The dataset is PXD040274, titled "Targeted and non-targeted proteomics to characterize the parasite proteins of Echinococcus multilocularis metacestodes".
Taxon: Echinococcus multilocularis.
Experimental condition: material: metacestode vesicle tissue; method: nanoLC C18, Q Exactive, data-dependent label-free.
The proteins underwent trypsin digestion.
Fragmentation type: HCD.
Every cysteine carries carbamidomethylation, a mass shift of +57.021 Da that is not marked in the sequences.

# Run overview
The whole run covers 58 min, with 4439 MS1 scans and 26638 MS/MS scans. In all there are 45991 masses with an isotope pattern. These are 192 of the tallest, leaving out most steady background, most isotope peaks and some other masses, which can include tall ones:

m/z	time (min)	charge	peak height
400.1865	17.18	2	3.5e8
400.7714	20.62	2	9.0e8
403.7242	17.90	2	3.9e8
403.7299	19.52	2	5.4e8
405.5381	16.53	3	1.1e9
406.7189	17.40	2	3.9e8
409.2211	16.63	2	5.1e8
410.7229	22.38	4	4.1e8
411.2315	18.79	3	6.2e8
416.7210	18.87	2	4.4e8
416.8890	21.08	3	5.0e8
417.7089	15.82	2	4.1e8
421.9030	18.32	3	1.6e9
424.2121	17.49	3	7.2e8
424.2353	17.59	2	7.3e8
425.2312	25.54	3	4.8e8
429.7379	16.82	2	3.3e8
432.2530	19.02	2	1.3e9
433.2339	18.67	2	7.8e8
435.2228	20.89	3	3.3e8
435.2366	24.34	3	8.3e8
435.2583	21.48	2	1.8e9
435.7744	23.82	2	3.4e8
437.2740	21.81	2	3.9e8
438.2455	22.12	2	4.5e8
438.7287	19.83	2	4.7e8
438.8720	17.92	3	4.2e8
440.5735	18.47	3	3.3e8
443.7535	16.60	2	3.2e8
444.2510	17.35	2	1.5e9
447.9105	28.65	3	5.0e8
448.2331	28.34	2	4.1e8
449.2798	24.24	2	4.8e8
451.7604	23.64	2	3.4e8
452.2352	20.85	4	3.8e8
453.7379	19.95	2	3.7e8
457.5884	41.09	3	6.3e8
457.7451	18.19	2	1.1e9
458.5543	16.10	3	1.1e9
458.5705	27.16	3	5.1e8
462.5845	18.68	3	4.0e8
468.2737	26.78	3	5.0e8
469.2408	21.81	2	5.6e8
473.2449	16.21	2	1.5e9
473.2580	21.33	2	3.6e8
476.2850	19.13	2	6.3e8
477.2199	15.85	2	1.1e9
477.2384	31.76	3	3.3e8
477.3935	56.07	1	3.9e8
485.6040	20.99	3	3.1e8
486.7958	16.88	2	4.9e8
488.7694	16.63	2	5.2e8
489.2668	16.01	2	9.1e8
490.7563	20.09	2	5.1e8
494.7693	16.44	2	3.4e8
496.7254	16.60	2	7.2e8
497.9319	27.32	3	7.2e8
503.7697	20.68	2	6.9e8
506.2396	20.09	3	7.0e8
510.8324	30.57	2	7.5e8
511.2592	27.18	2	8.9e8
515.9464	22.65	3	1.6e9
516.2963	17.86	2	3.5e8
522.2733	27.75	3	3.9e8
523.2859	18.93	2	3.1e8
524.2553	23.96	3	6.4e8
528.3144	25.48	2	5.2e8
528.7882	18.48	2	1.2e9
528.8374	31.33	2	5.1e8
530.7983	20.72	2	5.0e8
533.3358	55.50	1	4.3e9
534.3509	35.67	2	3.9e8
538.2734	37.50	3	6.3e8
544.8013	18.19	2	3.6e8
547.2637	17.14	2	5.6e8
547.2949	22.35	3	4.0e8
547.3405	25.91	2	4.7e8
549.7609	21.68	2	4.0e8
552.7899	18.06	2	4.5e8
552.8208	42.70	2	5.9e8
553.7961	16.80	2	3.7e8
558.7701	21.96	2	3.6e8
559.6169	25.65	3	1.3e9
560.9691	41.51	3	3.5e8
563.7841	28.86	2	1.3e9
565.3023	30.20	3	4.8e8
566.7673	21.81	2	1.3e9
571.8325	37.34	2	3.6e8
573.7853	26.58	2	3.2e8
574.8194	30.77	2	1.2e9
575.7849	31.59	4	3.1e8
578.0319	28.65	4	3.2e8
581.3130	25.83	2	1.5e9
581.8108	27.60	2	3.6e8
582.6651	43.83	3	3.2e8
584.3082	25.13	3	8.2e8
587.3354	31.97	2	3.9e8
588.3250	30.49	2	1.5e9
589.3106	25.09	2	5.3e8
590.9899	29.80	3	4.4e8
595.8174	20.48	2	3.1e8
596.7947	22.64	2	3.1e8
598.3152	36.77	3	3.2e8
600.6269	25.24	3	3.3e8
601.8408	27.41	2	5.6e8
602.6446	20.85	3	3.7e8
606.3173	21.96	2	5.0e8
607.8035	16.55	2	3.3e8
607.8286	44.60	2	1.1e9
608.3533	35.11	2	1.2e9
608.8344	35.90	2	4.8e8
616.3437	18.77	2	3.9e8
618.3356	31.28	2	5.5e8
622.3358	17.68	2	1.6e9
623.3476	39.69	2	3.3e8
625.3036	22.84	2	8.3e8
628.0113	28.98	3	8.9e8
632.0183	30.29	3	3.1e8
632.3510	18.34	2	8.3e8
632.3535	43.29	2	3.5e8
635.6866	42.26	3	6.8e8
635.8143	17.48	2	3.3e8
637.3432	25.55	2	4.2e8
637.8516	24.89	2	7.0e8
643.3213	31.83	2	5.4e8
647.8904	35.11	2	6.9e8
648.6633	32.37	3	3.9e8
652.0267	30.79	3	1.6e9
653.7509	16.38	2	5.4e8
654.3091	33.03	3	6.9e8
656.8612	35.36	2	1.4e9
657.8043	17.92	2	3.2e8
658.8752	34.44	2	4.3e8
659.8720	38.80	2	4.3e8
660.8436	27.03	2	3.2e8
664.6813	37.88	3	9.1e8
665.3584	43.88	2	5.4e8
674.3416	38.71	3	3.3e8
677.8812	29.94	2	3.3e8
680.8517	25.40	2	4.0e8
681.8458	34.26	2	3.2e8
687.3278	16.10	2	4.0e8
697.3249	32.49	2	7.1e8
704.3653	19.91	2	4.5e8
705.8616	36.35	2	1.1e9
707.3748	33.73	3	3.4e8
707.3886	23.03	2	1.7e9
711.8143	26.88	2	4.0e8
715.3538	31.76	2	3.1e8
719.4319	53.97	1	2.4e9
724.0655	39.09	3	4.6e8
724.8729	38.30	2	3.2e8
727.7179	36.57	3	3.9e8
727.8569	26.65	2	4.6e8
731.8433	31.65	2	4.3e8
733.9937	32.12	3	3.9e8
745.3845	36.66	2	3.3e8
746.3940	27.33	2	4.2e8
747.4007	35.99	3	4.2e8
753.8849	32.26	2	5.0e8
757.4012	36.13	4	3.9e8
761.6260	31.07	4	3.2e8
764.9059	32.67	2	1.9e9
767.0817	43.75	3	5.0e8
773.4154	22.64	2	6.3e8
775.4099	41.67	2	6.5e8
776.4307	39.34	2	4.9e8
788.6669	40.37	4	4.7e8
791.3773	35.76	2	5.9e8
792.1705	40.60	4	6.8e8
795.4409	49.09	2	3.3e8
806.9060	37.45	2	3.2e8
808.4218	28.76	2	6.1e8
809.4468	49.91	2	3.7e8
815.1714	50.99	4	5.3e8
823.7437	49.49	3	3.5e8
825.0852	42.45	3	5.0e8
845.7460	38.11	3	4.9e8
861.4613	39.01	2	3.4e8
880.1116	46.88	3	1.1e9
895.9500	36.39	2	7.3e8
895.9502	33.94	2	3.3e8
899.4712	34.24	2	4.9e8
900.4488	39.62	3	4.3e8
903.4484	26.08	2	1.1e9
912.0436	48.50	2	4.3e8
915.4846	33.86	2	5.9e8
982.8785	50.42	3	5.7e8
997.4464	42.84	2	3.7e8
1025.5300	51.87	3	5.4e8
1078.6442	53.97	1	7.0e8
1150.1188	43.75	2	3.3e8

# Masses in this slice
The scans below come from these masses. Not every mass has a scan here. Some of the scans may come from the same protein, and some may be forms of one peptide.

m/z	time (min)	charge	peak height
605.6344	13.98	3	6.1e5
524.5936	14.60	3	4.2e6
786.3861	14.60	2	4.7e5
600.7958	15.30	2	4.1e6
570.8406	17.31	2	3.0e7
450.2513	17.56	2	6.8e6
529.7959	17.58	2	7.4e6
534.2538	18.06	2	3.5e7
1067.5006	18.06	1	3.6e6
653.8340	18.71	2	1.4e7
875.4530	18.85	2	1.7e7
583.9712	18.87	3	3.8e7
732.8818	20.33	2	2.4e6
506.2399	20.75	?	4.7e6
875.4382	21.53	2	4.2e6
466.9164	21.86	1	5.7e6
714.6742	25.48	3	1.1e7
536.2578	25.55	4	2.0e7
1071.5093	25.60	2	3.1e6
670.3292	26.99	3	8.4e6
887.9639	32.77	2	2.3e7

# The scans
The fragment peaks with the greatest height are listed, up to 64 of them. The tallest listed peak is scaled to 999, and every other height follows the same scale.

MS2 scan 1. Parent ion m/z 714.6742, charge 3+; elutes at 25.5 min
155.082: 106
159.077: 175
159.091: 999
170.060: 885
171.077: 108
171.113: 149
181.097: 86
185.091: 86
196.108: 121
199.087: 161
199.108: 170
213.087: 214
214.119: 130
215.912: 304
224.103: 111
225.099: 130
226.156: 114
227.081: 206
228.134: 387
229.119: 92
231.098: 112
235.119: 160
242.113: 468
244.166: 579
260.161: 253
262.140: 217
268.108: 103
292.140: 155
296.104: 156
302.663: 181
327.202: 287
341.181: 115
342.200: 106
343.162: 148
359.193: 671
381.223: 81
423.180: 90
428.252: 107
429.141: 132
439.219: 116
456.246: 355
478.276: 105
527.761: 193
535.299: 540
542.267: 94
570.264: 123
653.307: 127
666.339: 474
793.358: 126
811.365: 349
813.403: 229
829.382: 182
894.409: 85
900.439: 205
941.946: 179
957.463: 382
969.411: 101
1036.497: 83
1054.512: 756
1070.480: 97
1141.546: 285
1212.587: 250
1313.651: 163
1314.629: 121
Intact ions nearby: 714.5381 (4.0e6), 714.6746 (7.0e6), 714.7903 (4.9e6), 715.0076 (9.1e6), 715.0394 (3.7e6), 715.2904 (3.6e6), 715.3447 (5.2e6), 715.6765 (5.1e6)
ID: ASTPTFSHTASPGSFMGPHPK [high]
Protein: Galectin carbohydrate recognition domain (EmuJ_000226500, A0A087W1R9)
Marked peaks:
* 244.166 = y2+
* 381.223 = y3+
* 478.276 = y4+
* 535.299 = y5+
* 666.339 = y6+
* 813.403 = y7+
* 900.439 = y8+
* 957.463 = y9+
* 1054.512 = y10+
* 527.761 = y10++
* 1141.546 = y11+
* 1212.587 = y12+
* 941.946 = y18++
* 159.077 = b2+
* 829.382 = b8+
* 226.156 = y2-H2O+
* 1036.497 = y10-H2O+
* 242.113 = b3-H2O+
* 811.365 = b8-H2O+
* 1070.480 = b11-H2O+
* 292.140 = internal GPH
* 423.180 = internal MGPH
* 570.264 = internal PTFSH

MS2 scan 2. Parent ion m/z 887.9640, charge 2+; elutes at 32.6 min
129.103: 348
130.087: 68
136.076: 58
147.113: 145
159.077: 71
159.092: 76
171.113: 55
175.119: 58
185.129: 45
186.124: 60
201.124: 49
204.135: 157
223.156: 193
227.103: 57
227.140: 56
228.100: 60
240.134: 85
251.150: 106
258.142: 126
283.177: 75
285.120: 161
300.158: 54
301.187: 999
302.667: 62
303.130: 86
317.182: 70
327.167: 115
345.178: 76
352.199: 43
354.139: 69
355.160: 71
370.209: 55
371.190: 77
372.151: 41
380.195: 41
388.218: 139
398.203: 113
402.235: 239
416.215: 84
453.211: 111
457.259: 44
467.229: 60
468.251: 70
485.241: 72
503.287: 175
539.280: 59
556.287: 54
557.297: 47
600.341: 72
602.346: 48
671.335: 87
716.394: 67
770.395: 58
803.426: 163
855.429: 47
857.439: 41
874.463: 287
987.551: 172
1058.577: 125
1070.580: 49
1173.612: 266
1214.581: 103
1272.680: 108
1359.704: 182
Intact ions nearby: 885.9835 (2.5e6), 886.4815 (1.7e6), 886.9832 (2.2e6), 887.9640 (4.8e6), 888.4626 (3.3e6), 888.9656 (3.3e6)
ID: ASSGLSVDALASNVTTPGK [high]
Protein: Galectin carbohydrate recognition domain (EmuJ_000226500, A0A087W1R9)
Marked peaks:
* 147.113 = y1+
* 204.135 = y2+
* 301.187 = y3+
* 402.235 = y4+
* 503.287 = y5+
* 602.346 = y6+
* 716.394 = y7+
* 803.426 = y8+
* 874.463 = y9+
* 987.551 = y10+
* 1058.577 = y11+
* 1173.612 = y12+
* 1272.680 = y13+
* 1359.704 = y14+
* 159.077 = b2+
* 303.130 = b4+
* 416.215 = b5+
* 129.103 = y1-H2O+
* 130.087 = y1-NH3+
* 186.124 = y2-H2O+
* 283.177 = y3-H2O+
* 857.439 = y9-NH3+
* 228.100 = b3-H2O+
* 285.120 = b4-H2O+
* 398.203 = b5-H2O+
* 388.218 = a5+
* 171.113 = internal GL
* 185.129 = internal AL
* 201.124 = internal LS
* 300.158 = internal DAL
* 345.178 = internal SSGL
* 371.190 = internal DALA

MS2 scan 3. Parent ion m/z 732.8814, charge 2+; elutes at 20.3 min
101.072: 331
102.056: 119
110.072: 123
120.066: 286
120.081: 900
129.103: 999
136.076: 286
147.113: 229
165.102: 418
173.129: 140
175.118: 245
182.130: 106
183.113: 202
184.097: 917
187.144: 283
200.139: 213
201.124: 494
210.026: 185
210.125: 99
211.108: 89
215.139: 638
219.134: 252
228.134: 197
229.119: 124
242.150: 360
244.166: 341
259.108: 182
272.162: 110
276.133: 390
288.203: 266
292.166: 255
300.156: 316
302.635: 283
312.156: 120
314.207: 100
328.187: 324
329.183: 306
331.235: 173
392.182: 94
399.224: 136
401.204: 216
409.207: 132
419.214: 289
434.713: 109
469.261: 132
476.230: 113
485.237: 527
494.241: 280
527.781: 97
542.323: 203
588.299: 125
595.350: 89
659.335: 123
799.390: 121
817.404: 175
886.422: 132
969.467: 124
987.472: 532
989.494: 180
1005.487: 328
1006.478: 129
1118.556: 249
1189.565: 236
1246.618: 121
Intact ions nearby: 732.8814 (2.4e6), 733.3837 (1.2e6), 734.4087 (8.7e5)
ID: ISDKGSAGTSTIQVT [high]
Protein: Galectin carbohydrate recognition domain (EmuJ_000226500, A0A087W1R9)
Marked peaks:
* 120.066 = y1+
* 219.134 = y2+
* 201.124 = b2+
* 588.299 = b6+
* 659.335 = b7+
* 817.404 = b9+
* 409.207 = b9++
* 1005.487 = b11+
* 1118.556 = b12+
* 1246.618 = b13+
* 102.056 = y1-H2O+
* 329.183 = y3-H2O+
* 183.113 = b2-H2O+
* 799.390 = b9-H2O+
* 886.422 = b10-H2O+
* 987.472 = b11-H2O+
* 494.241 = b11-H2O++
* 173.129 = a2+
* 101.072 = immonium Q

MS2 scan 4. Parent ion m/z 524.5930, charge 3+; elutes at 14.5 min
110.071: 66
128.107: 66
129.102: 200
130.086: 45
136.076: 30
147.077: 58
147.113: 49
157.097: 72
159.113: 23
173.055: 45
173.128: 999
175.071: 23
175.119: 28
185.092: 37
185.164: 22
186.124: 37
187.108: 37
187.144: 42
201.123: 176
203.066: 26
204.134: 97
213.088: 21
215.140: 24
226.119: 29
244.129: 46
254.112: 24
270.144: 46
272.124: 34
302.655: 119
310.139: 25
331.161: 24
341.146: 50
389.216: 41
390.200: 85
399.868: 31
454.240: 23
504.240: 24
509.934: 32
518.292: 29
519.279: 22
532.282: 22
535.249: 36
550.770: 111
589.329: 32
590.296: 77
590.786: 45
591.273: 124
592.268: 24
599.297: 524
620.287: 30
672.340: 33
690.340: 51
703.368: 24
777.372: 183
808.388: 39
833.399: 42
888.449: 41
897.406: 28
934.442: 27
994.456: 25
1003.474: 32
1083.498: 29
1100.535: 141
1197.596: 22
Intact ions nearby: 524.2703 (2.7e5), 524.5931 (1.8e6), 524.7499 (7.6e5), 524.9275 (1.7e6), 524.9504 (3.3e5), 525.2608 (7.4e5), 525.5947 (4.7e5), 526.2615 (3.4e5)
ID: SISSPPDNANAKGEGK [high]
Protein: Galectin carbohydrate recognition domain (EmuJ_000226500, A0A087W1R9)
Marked peaks:
* 147.113 = y1+
* 204.134 = y2+
* 390.200 = y4+
* 518.292 = y5+
* 589.329 = y6+
* 703.368 = y7+
* 888.449 = y9+
* 1003.474 = y10+
* 1100.535 = y11+
* 550.770 = y11++
* 1197.596 = y12+
* 599.297 = y12++
* 201.123 = b2+
* 129.102 = y1-H2O+
* 130.086 = y1-NH3+
* 186.124 = y2-H2O+
* 187.108 = y2-NH3+
* 1083.498 = y11-NH3+
* 590.296 = y12-H2O++
* 590.786 = y12-NH3++
* 270.144 = b3-H2O+
* 173.128 = a2+
* 147.077 = internal SS-CO
* 157.097 = internal SP-CO
* 175.071 = internal SS
* 185.092 = internal SP
* 213.088 = internal PD
* 254.112 = internal SSP-H2O
* 272.124 = internal SSP
* 310.139 = internal PPD

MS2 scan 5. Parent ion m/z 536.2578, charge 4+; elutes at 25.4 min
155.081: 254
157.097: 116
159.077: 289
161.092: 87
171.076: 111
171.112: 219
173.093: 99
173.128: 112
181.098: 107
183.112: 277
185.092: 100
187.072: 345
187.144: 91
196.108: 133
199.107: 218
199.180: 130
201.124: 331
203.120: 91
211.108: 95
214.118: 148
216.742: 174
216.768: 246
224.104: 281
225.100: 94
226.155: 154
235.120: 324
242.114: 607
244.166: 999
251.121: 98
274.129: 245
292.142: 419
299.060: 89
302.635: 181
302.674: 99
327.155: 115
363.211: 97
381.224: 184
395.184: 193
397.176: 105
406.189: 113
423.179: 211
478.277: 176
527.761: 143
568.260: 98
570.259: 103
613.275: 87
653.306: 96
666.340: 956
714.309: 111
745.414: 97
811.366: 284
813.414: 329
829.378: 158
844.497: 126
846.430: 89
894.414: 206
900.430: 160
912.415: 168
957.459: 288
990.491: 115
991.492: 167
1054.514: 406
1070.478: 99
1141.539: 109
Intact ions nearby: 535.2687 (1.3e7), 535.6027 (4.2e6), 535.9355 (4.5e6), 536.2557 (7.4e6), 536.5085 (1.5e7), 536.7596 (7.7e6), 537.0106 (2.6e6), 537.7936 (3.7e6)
The same neutral mass as scan 1, at another charge and at about the same time. The peaks in common include scan 1's y3+, y4+, y6+, y7+, y9+, y10+, y10++ and y11+.
ID: ASTPTFSHTASPGSFMGPHPK [high]
Protein: Galectin carbohydrate recognition domain (EmuJ_000226500, A0A087W1R9)
Marked peaks:
* 244.166 = y2+
* 381.224 = y3+
* 478.277 = y4+
* 666.340 = y6+
* 813.414 = y7+
* 957.459 = y9+
* 1054.514 = y10+
* 527.761 = y10++
* 1141.539 = y11+
* 159.077 = b2+
* 829.378 = b8+
* 226.155 = y2-H2O+
* 363.211 = y3-H2O+
* 242.114 = b3-H2O+
* 811.366 = b8-H2O+
* 406.189 = b8-H2O++
* 912.415 = b9-H2O+
* 155.081 = internal PG
* 157.097 = internal SP-CO
* 171.112 = internal TP-CO
* 173.093 = internal TA
* 181.098 = internal TP-H2O
* 185.092 = internal SP
* 199.107 = internal TP
* 225.100 = internal SH
* 235.120 = internal PH
* 292.142 = internal GPH
* 423.179 = internal MGPH

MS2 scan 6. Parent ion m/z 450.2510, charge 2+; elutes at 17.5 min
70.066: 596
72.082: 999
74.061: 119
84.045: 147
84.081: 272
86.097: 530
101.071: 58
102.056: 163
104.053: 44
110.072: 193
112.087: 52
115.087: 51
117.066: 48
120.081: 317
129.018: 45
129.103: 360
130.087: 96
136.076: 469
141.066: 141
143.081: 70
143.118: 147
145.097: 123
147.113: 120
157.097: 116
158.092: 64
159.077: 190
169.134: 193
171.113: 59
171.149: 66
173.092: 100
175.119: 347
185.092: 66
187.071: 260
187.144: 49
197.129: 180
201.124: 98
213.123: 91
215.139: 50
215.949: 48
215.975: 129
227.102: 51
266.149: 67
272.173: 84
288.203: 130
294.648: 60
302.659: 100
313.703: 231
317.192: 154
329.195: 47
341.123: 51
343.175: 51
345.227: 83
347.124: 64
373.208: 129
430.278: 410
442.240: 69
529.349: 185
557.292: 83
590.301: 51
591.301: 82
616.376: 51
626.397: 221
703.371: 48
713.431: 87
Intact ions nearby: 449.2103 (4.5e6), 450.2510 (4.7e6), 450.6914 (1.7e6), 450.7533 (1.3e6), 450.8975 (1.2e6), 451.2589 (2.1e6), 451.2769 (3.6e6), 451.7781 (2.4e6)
ID: GESPVIAAR [high]
Protein: Galectin carbohydrate recognition domain (EmuJ_000226500, A0A087W1R9)
Marked peaks:
* 175.119 = y1+
* 317.192 = y3+
* 430.278 = y4+
* 529.349 = y5+
* 626.397 = y6+
* 313.703 = y6++
* 713.431 = y7+
* 187.071 = b2+
* 158.092 = y1-NH3+
* 159.077 = a2+
* 115.087 = internal AA-CO
* 143.081 = internal AA
* 157.097 = internal SP-CO
* 169.134 = internal PV-CO
* 185.092 = internal SP
* 197.129 = internal PV
* 70.066 = immonium P
* 72.082 = immonium V
* 84.045 = immonium E-H2O
* 86.097 = immonium L/I
* 102.056 = immonium E
* 112.087 = immonium R-NH3

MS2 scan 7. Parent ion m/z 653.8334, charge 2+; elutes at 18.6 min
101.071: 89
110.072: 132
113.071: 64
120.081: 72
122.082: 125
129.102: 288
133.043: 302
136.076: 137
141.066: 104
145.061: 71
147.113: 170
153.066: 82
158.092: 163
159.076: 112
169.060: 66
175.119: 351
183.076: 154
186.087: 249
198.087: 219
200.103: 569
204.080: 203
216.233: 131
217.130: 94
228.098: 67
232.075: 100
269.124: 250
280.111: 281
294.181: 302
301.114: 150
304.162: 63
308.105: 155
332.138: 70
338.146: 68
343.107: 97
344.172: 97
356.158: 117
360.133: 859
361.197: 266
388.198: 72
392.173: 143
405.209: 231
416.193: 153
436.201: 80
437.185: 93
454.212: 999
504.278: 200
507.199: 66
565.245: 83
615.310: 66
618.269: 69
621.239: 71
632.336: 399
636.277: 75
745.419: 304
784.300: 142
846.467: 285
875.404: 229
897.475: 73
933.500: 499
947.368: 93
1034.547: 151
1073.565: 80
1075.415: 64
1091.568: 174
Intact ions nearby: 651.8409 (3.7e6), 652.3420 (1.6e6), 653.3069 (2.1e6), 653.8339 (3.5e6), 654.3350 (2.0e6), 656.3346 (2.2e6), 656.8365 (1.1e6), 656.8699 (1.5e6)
ID: GSAGTSTIQVTER [high]
Protein: Galectin carbohydrate recognition domain (EmuJ_000226500, A0A087W1R9)
Marked peaks:
* 175.119 = y1+
* 304.162 = y2+
* 405.209 = y3+
* 504.278 = y4+
* 632.336 = y5+
* 745.419 = y6+
* 846.467 = y7+
* 933.500 = y8+
* 1034.547 = y9+
* 1091.568 = y10+
* 145.061 = b2+
* 158.092 = y1-NH3+
* 615.310 = y5-NH3+
* 1073.565 = y10-H2O+
* 198.087 = b3-H2O+
* 356.158 = b5-H2O+
* 101.071 = immonium Q

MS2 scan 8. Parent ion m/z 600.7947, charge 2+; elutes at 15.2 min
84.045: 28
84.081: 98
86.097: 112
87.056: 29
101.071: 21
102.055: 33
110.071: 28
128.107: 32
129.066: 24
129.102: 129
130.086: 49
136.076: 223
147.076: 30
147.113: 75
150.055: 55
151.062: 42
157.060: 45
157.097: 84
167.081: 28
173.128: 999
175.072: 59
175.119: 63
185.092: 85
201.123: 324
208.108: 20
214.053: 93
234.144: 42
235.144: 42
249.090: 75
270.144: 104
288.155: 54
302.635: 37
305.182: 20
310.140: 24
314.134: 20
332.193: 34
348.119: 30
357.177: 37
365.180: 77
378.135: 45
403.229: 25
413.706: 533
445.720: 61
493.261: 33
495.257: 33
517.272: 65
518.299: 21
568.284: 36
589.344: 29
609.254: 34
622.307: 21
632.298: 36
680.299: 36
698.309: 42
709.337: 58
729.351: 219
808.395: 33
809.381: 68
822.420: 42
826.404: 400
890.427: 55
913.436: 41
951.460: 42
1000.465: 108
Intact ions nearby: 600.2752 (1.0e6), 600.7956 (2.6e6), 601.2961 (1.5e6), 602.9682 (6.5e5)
Relative to scan 4, the neutral mass is about 371.18 Da lighter. Recurring here: that scan's b2+ and y1+. Shifted by that mass, divided by the ion's charge: that scan's y7+ to 332.193 (y3+ here), y9+ to 517.272 (y5+ here), y10+ to 632.298 (y6+ here), y11+ to 729.351 (y7+ here), y11++ to 365.180 (y7++ here).
ID: SISSPPDNANAK [high]
Protein: Galectin carbohydrate recognition domain (EmuJ_000226500, A0A087W1R9)
Marked peaks:
* 147.113 = y1+
* 332.193 = y3+
* 403.229 = y4+
* 517.272 = y5+
* 632.298 = y6+
* 729.351 = y7+
* 365.180 = y7++
* 826.404 = y8+
* 413.706 = y8++
* 913.436 = y9+
* 1000.465 = y10+
* 201.123 = b2+
* 288.155 = b3+
* 129.102 = y1-H2O+
* 130.086 = y1-NH3+
* 808.395 = y8-H2O+
* 809.381 = y8-NH3+
* 270.144 = b3-H2O+
* 357.177 = b4-H2O+
* 173.128 = a2+
* 147.076 = internal SS-CO
* 157.060 = internal SS-H2O
* 157.097 = internal SP-CO
* 167.081 = internal SP-H2O
* 175.072 = internal SS
* 185.092 = internal SP
* 310.140 = internal PPD
* 84.081 = immonium K-NH3
* 86.097 = immonium L/I
* 87.056 = immonium N
Further peaks fit a co-eluting peptide: TM[+15.9949]ELSESTASK, charge 2, m/z 600.27; its peaks: y2+ 234.144, b2+ 249.090, y3+ 305.182, b3+ 378.135, y5+ 493.261, y6+ 622.307, y7+ 709.337, y8+ 822.420, y9+ 951.460

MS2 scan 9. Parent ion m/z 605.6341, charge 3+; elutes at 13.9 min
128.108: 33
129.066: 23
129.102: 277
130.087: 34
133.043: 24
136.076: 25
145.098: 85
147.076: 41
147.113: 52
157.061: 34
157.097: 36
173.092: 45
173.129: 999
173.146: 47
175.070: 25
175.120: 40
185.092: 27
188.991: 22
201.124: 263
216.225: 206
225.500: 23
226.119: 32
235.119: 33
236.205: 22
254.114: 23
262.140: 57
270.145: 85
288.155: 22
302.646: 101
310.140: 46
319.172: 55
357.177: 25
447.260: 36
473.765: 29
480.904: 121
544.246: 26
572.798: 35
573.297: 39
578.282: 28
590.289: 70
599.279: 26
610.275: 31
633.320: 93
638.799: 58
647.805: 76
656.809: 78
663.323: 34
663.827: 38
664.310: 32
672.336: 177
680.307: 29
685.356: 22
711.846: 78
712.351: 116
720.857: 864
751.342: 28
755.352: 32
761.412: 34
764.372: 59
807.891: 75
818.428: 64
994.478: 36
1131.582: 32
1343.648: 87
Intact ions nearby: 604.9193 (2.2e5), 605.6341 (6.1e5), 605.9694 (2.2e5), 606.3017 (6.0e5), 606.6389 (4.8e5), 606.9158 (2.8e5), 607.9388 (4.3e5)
Compared with scan 4, the neutral mass is about 243.12 Da heavier. Recurring here: that scan's b2+ and y1+. Shifted by that mass: scan 4's y2+ to 447.260 (y4+ here), y4+ to 633.320 (y6+ here), y5+ to 761.412 (y7+ here), y9+ to 1131.582 (y11+ here), y11+ to 1343.648 (y13+ here).
ID: SISSPPDNANAKGEGKDK [high]
Protein: Galectin carbohydrate recognition domain (EmuJ_000226500, A0A087W1R9)
Marked peaks:
* 147.113 = y1+
* 262.140 = y2+
* 447.260 = y4+
* 633.320 = y6+
* 761.412 = y7+
* 1131.582 = y11+
* 1343.648 = y13+
* 672.336 = y13++
* 720.857 = y14++
* 764.372 = y15++
* 807.891 = y16++
* 201.124 = b2+
* 288.155 = b3+
* 129.102 = y1-H2O+
* 130.087 = y1-NH3+
* 663.323 = y13-H2O++
* 663.827 = y13-NH3++
* 711.846 = y14-H2O++
* 712.351 = y14-NH3++
* 270.145 = b3-H2O+
* 357.177 = b4-H2O+
* 173.129 = a2+
* 147.076 = internal SS-CO
* 157.061 = internal SS-H2O
* 157.097 = internal SP-CO
* 175.070 = internal SS
* 185.092 = internal SP
* 310.140 = internal PPD

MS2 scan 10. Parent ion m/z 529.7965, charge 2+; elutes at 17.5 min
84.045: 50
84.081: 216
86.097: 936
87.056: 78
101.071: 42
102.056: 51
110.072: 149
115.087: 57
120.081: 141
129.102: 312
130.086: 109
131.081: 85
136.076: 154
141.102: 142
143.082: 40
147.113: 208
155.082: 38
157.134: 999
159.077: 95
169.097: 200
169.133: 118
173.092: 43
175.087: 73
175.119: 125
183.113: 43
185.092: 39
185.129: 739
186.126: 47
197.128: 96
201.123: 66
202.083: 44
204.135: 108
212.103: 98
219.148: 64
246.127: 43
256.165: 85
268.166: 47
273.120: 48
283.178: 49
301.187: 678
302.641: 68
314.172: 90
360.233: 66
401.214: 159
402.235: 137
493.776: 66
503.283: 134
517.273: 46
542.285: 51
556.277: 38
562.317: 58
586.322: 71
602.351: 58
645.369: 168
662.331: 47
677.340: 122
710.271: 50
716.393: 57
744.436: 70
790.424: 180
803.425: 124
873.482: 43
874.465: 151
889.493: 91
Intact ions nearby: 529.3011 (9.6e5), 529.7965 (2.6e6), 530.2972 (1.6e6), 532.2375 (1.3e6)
Compared with scan 2, the neutral mass is about 716.34 Da lighter. Shared peaks include scan 2's y2+, y3+, y4+, y5+, y6+, y7+, y8+ and y9+.
ID: ALASNVTTPGK [high]
Protein: Galectin carbohydrate recognition domain (EmuJ_000226500, A0A087W1R9)
Marked peaks:
* 147.113 = y1+
* 204.135 = y2+
* 301.187 = y3+
* 402.235 = y4+
* 503.283 = y5+
* 602.351 = y6+
* 716.393 = y7+
* 803.425 = y8+
* 874.465 = y9+
* 185.129 = b2+
* 256.165 = b3+
* 129.102 = y1-H2O+
* 130.086 = y1-NH3+
* 283.178 = y3-H2O+
* 157.134 = a2+
* 131.081 = internal AS-CO
* 155.082 = internal PG
* 159.077 = internal AS
* 183.113 = internal VT-H2O
* 201.123 = internal VT
* 202.083 = internal SN
* 273.120 = internal ASN
* 84.081 = immonium K-NH3
* 86.097 = immonium L/I
* 87.056 = immonium N

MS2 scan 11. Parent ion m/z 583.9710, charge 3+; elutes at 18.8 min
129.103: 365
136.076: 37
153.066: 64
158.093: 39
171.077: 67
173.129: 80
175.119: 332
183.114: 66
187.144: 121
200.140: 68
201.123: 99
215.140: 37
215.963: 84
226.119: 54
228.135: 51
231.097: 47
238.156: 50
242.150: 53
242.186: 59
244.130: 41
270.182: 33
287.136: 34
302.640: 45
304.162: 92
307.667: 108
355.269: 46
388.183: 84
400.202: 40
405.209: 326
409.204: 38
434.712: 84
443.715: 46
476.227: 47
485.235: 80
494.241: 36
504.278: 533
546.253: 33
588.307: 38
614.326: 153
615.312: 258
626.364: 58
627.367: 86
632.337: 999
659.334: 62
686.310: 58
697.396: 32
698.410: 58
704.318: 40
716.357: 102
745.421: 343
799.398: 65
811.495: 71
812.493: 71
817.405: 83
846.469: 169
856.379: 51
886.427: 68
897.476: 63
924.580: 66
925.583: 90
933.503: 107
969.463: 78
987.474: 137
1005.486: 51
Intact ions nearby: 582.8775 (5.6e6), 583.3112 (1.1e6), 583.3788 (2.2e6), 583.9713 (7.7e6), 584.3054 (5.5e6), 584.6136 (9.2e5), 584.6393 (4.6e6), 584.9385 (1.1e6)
Against scan 3, the neutral mass is about 285.14 Da heavier. Recurring here: scan 3's b2+, b7+, b9+, b9++ and b11+. Moved by the same mass: that scan's y1+ to 405.209 (y3+ here), y2+ to 504.278 (y4+ here).
ID: ISDKGSAGTSTIQVTER [high]
Protein: Galectin carbohydrate recognition domain (EmuJ_000226500, A0A087W1R9)
Marked peaks:
* 175.119 = y1+
* 304.162 = y2+
* 405.209 = y3+
* 504.278 = y4+
* 632.337 = y5+
* 745.421 = y6+
* 846.469 = y7+
* 933.503 = y8+
* 201.123 = b2+
* 659.334 = b7+
* 716.357 = b8+
* 817.405 = b9+
* 409.204 = b9++
* 1005.486 = b11+
* 158.093 = y1-NH3+
* 287.136 = y2-NH3+
* 388.183 = y3-NH3+
* 244.130 = y4-NH3++
* 614.326 = y5-H2O+
* 615.312 = y5-NH3+
* 307.667 = y5-H2O++
* 183.114 = b2-H2O+
* 799.398 = b9-H2O+
* 400.202 = b9-H2O++
* 886.427 = b10-H2O+
* 443.715 = b10-H2O++
* 987.474 = b11-H2O+
* 494.241 = b11-H2O++
* 173.129 = a2+
* 187.144 = internal TI-CO
* 200.140 = internal QV-CO
* 215.140 = internal TI
* 228.135 = internal QV
* 231.097 = internal TE
* 242.150 = internal IQ

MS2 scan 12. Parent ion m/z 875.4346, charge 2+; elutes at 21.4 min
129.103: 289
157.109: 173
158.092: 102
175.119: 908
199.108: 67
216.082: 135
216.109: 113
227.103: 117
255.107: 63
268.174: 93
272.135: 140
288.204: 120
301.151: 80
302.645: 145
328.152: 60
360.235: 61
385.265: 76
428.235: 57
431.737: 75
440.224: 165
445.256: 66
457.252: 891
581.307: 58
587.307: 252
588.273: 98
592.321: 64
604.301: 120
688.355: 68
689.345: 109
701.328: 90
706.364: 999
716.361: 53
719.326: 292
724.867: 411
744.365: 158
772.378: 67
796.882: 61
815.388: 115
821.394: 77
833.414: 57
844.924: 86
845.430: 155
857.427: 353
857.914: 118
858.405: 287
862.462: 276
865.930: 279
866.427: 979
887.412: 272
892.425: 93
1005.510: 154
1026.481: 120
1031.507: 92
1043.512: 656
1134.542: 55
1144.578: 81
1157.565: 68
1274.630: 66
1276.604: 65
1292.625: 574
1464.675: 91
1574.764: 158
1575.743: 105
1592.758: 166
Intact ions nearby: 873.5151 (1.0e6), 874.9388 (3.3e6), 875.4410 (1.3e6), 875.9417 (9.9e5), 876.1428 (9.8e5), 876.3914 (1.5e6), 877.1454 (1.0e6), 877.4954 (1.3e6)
ID: RKGDSAEIADNFGVNR with an M+1 precursor [high]
Protein: Galectin carbohydrate recognition domain (EmuJ_000226500, A0A087W1R9)
Marked peaks:
* 175.119 = y1+
* 445.256 = y4+
* 592.321 = y5+
* 706.364 = y6+
* 821.394 = y7+
* 892.425 = y8+
* 1005.510 = y9+
* 1134.542 = y10+
* 1292.625 = y12+
* 1464.675 = y14+
* 1592.758 = y15+
* 796.882 = y15++
* 457.252 = b4+
* 744.365 = b7+
* 1043.512 = b10+
* 1157.565 = b11+
* 1574.764 = b15+
* 157.109 = y1-H2O+
* 158.092 = y1-NH3+
* 272.135 = y2-NH3+
* 689.345 = y6-NH3+
* 1575.743 = y15-NH3+
* 268.174 = b2-NH3+
* 440.224 = b4-NH3+
* 1026.481 = b10-NH3+
* 865.930 = precursor-H2O++
* 866.427 = precursor-NH3++
* 301.151 = internal KGD

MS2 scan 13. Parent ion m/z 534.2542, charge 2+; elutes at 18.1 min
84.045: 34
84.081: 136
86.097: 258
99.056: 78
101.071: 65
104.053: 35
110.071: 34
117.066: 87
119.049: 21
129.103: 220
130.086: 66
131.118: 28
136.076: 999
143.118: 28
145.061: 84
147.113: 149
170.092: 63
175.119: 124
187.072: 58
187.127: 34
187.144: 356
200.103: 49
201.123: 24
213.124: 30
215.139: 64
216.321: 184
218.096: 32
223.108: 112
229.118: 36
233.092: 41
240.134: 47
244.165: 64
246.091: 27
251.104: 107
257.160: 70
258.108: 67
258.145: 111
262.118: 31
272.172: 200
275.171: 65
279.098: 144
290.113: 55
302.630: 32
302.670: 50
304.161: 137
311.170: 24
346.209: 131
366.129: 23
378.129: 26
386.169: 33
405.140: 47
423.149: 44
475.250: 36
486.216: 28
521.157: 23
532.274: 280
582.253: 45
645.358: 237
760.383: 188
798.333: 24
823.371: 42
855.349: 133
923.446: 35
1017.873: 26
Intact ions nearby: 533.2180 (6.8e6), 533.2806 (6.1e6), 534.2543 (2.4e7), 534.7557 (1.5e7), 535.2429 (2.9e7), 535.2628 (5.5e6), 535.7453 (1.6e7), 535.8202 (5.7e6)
ID: GSYDLGEAQK [high]
Protein: Galectin carbohydrate recognition domain (EmuJ_000226500, A0A087W1R9)
Marked peaks:
* 147.113 = y1+
* 275.171 = y2+
* 346.209 = y3+
* 475.250 = y4+
* 532.274 = y5+
* 645.358 = y6+
* 760.383 = y7+
* 923.446 = y8+
* 145.061 = b2+
* 423.149 = b4+
* 129.103 = y1-H2O+
* 130.086 = y1-NH3+
* 257.160 = y2-H2O+
* 258.145 = y2-NH3+
* 290.113 = b3-H2O+
* 405.140 = b4-H2O+
* 117.066 = a2+
* 187.072 = internal GE
* 200.103 = internal AQ
* 201.123 = internal DL-CO
* 223.108 = internal SY-CO
* 229.118 = internal DL
* 233.092 = internal SY-H2O
* 251.104 = internal SY
* 258.108 = internal GEA
* 279.098 = internal YD
* 366.129 = internal SYD
* 386.169 = internal GEAQ
* 84.045 = immonium E-H2O
* 84.081 = immonium K-NH3
* 86.097 = immonium L/I
* 101.071 = immonium Q
* 136.076 = immonium Y

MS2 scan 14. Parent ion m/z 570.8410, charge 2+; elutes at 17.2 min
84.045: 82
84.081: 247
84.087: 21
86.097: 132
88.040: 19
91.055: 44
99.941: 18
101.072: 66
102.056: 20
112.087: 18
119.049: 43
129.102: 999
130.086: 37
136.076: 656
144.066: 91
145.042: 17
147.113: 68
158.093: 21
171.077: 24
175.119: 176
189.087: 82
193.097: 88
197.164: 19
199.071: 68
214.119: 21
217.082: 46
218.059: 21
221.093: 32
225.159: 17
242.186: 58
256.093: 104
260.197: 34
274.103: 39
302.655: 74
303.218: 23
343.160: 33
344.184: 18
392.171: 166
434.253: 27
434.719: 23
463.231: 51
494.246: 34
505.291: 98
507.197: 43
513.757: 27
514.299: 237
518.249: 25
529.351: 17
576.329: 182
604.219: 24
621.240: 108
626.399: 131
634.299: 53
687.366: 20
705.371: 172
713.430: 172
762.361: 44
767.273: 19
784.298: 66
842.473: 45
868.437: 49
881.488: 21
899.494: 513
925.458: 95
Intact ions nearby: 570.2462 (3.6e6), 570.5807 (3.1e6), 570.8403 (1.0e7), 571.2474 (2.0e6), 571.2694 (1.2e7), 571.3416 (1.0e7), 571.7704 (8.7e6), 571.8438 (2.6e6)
Compared with scan 6, this peptide measures about 241.18 Da heavier. Shared peaks include scan 6's y1+, y5+, y6+ and y7+.
ID: IKGESPVIAAR [high]
Protein: Galectin carbohydrate recognition domain (EmuJ_000226500, A0A087W1R9)
Marked peaks:
* 175.119 = y1+
* 529.351 = y5+
* 626.399 = y6+
* 713.430 = y7+
* 842.473 = y8+
* 899.494 = y9+
* 514.299 = y10++
* 242.186 = b2+
* 158.093 = y1-NH3+
* 881.488 = y9-H2O+
* 505.291 = y10-H2O++
* 225.159 = b2-NH3+
* 84.045 = immonium E-H2O
* 84.081 = immonium K-NH3
* 86.097 = immonium L/I
* 102.056 = immonium E
* 112.087 = immonium R-NH3
Further peaks fit a co-eluting peptide: DTGYEAAMKR, charge 2, m/z 571.27; its peaks: b2+ 217.082, b3+ 274.103, y3+ 434.253, y5+ 576.329, y6+ 705.371, y7+ 868.437, y8+ 925.458

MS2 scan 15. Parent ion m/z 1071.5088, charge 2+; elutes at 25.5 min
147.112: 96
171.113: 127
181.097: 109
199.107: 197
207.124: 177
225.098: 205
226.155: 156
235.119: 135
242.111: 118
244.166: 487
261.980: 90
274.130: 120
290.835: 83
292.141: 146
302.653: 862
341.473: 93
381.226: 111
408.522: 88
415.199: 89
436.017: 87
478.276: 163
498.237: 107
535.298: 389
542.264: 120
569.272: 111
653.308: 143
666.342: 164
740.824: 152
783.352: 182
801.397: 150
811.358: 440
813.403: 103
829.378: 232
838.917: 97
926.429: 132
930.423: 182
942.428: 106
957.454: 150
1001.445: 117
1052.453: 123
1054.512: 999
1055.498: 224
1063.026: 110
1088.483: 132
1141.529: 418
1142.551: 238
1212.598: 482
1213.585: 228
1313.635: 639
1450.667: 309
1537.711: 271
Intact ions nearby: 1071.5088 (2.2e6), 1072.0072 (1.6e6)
Same neutral mass as scan 5, at another charge and at about the same time. The peaks in common include that scan's y2+, y3+, y4+, y6+, y7+, y9+, y10+ and y11+.
ID: ASTPTFSHTASPGSFMGPHPK [high]
Protein: Galectin carbohydrate recognition domain (EmuJ_000226500, A0A087W1R9)
Marked peaks:
* 147.112 = y1+
* 244.166 = y2+
* 381.226 = y3+
* 478.276 = y4+
* 535.298 = y5+
* 666.342 = y6+
* 813.403 = y7+
* 957.454 = y9+
* 1054.512 = y10+
* 1141.529 = y11+
* 1212.598 = y12+
* 1313.635 = y13+
* 1450.667 = y14+
* 1537.711 = y15+
* 829.378 = b8+
* 930.423 = b9+
* 1001.445 = b10+
* 1088.483 = b11+
* 226.155 = y2-H2O+
* 242.111 = b3-H2O+
* 811.358 = b8-H2O+
* 171.113 = internal TP-CO
* 181.097 = internal TP-H2O
* 199.107 = internal TP
* 207.124 = internal PH-CO
* 225.098 = internal SH
* 235.119 = internal PH
* 292.141 = internal GPH

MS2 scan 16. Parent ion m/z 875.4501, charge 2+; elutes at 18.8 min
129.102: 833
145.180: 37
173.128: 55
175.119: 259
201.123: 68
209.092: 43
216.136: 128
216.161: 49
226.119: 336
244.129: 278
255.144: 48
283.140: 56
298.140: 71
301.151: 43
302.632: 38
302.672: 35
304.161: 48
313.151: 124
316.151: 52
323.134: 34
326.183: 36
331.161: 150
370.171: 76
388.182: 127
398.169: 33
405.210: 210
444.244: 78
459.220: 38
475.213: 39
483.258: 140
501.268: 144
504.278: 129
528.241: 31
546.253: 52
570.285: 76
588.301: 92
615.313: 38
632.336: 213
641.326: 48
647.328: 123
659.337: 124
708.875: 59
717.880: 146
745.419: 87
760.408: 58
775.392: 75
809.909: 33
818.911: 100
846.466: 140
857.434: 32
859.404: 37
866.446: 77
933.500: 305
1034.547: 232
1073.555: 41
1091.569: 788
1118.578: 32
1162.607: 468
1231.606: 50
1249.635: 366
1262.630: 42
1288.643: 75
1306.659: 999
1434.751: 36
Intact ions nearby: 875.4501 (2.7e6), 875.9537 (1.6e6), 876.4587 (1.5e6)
Same neutral mass as scan 11, at another charge and at about the same time. The peaks in common include that scan's y1+, y2+, y3+, y4+, y5+, y6+, y7+ and y8+.
ID: ISDKGSAGTSTIQVTER [high]
Protein: Galectin carbohydrate recognition domain (EmuJ_000226500, A0A087W1R9)
Marked peaks:
* 175.119 = y1+
* 304.161 = y2+
* 405.210 = y3+
* 504.278 = y4+
* 632.336 = y5+
* 745.419 = y6+
* 846.466 = y7+
* 933.500 = y8+
* 1034.547 = y9+
* 1091.569 = y10+
* 1162.607 = y11+
* 1249.635 = y12+
* 1306.659 = y13+
* 1434.751 = y14+
* 717.880 = y14++
* 775.392 = y15++
* 818.911 = y16++
* 201.123 = b2+
* 316.151 = b3+
* 444.244 = b4+
* 501.268 = b5+
* 588.301 = b6+
* 659.337 = b7+
* 1118.578 = b12+
* 388.182 = y3-NH3+
* 615.313 = y5-NH3+
* 1073.555 = y10-H2O+
* 1288.643 = y13-H2O+
* 708.875 = y14-H2O++
* 809.909 = y16-H2O++
* 298.140 = b3-H2O+
* 483.258 = b5-H2O+
* 570.285 = b6-H2O+
* 641.326 = b7-H2O+
* 173.128 = a2+
* 866.446 = precursor-H2O++
* 216.136 = internal DK-CO
* 244.129 = internal DK
* 301.151 = internal DKG
* 313.151 = internal SDK-H2O
* 331.161 = internal SDK

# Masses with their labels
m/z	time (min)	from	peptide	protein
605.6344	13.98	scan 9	SISSPPDNANAKGEGKDK	Galectin carbohydrate recognition domain (A0A087W1R9)
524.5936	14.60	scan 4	SISSPPDNANAKGEGK	Galectin carbohydrate recognition domain (A0A087W1R9)
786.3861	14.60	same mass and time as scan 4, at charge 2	SISSPPDNANAKGEGK	Galectin carbohydrate recognition domain (A0A087W1R9)
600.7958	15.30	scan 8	SISSPPDNANAK	Galectin carbohydrate recognition domain (A0A087W1R9)
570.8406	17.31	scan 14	IKGESPVIAAR	Galectin carbohydrate recognition domain (A0A087W1R9)
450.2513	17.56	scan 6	GESPVIAAR	Galectin carbohydrate recognition domain (A0A087W1R9)
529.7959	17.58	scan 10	ALASNVTTPGK	Galectin carbohydrate recognition domain (A0A087W1R9)
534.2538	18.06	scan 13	GSYDLGEAQK	Galectin carbohydrate recognition domain (A0A087W1R9)
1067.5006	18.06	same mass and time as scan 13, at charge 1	GSYDLGEAQK	Galectin carbohydrate recognition domain (A0A087W1R9)
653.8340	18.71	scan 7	GSAGTSTIQVTER	Galectin carbohydrate recognition domain (A0A087W1R9)
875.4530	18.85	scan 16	ISDKGSAGTSTIQVTER	Galectin carbohydrate recognition domain (A0A087W1R9)
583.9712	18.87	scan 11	ISDKGSAGTSTIQVTER	Galectin carbohydrate recognition domain (A0A087W1R9)
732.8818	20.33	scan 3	ISDKGSAGTSTIQVT	Galectin carbohydrate recognition domain (A0A087W1R9)
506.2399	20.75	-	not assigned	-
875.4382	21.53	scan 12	RKGDSAEIADNFGVNR with an M+1 precursor	Galectin carbohydrate recognition domain (A0A087W1R9)
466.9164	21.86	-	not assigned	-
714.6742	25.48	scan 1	ASTPTFSHTASPGSFMGPHPK	Galectin carbohydrate recognition domain (A0A087W1R9)
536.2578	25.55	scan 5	ASTPTFSHTASPGSFMGPHPK	Galectin carbohydrate recognition domain (A0A087W1R9)
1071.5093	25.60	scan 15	ASTPTFSHTASPGSFMGPHPK	Galectin carbohydrate recognition domain (A0A087W1R9)
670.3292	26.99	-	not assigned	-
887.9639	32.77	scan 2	ASSGLSVDALASNVTTPGK	Galectin carbohydrate recognition domain (A0A087W1R9)

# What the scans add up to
- Scans 1, 2, 3, 4, 5, 6, 7, 8, 9, 10, 11, 12, 13, 14, 15 and 16: 13 peptides of Galectin carbohydrate recognition domain (EmuJ_000226500, A0A087W1R9). These scans cover residues 240-258, 359-376, 422-438, 468-498, 582-592 and 644-659 of its 1291 residues.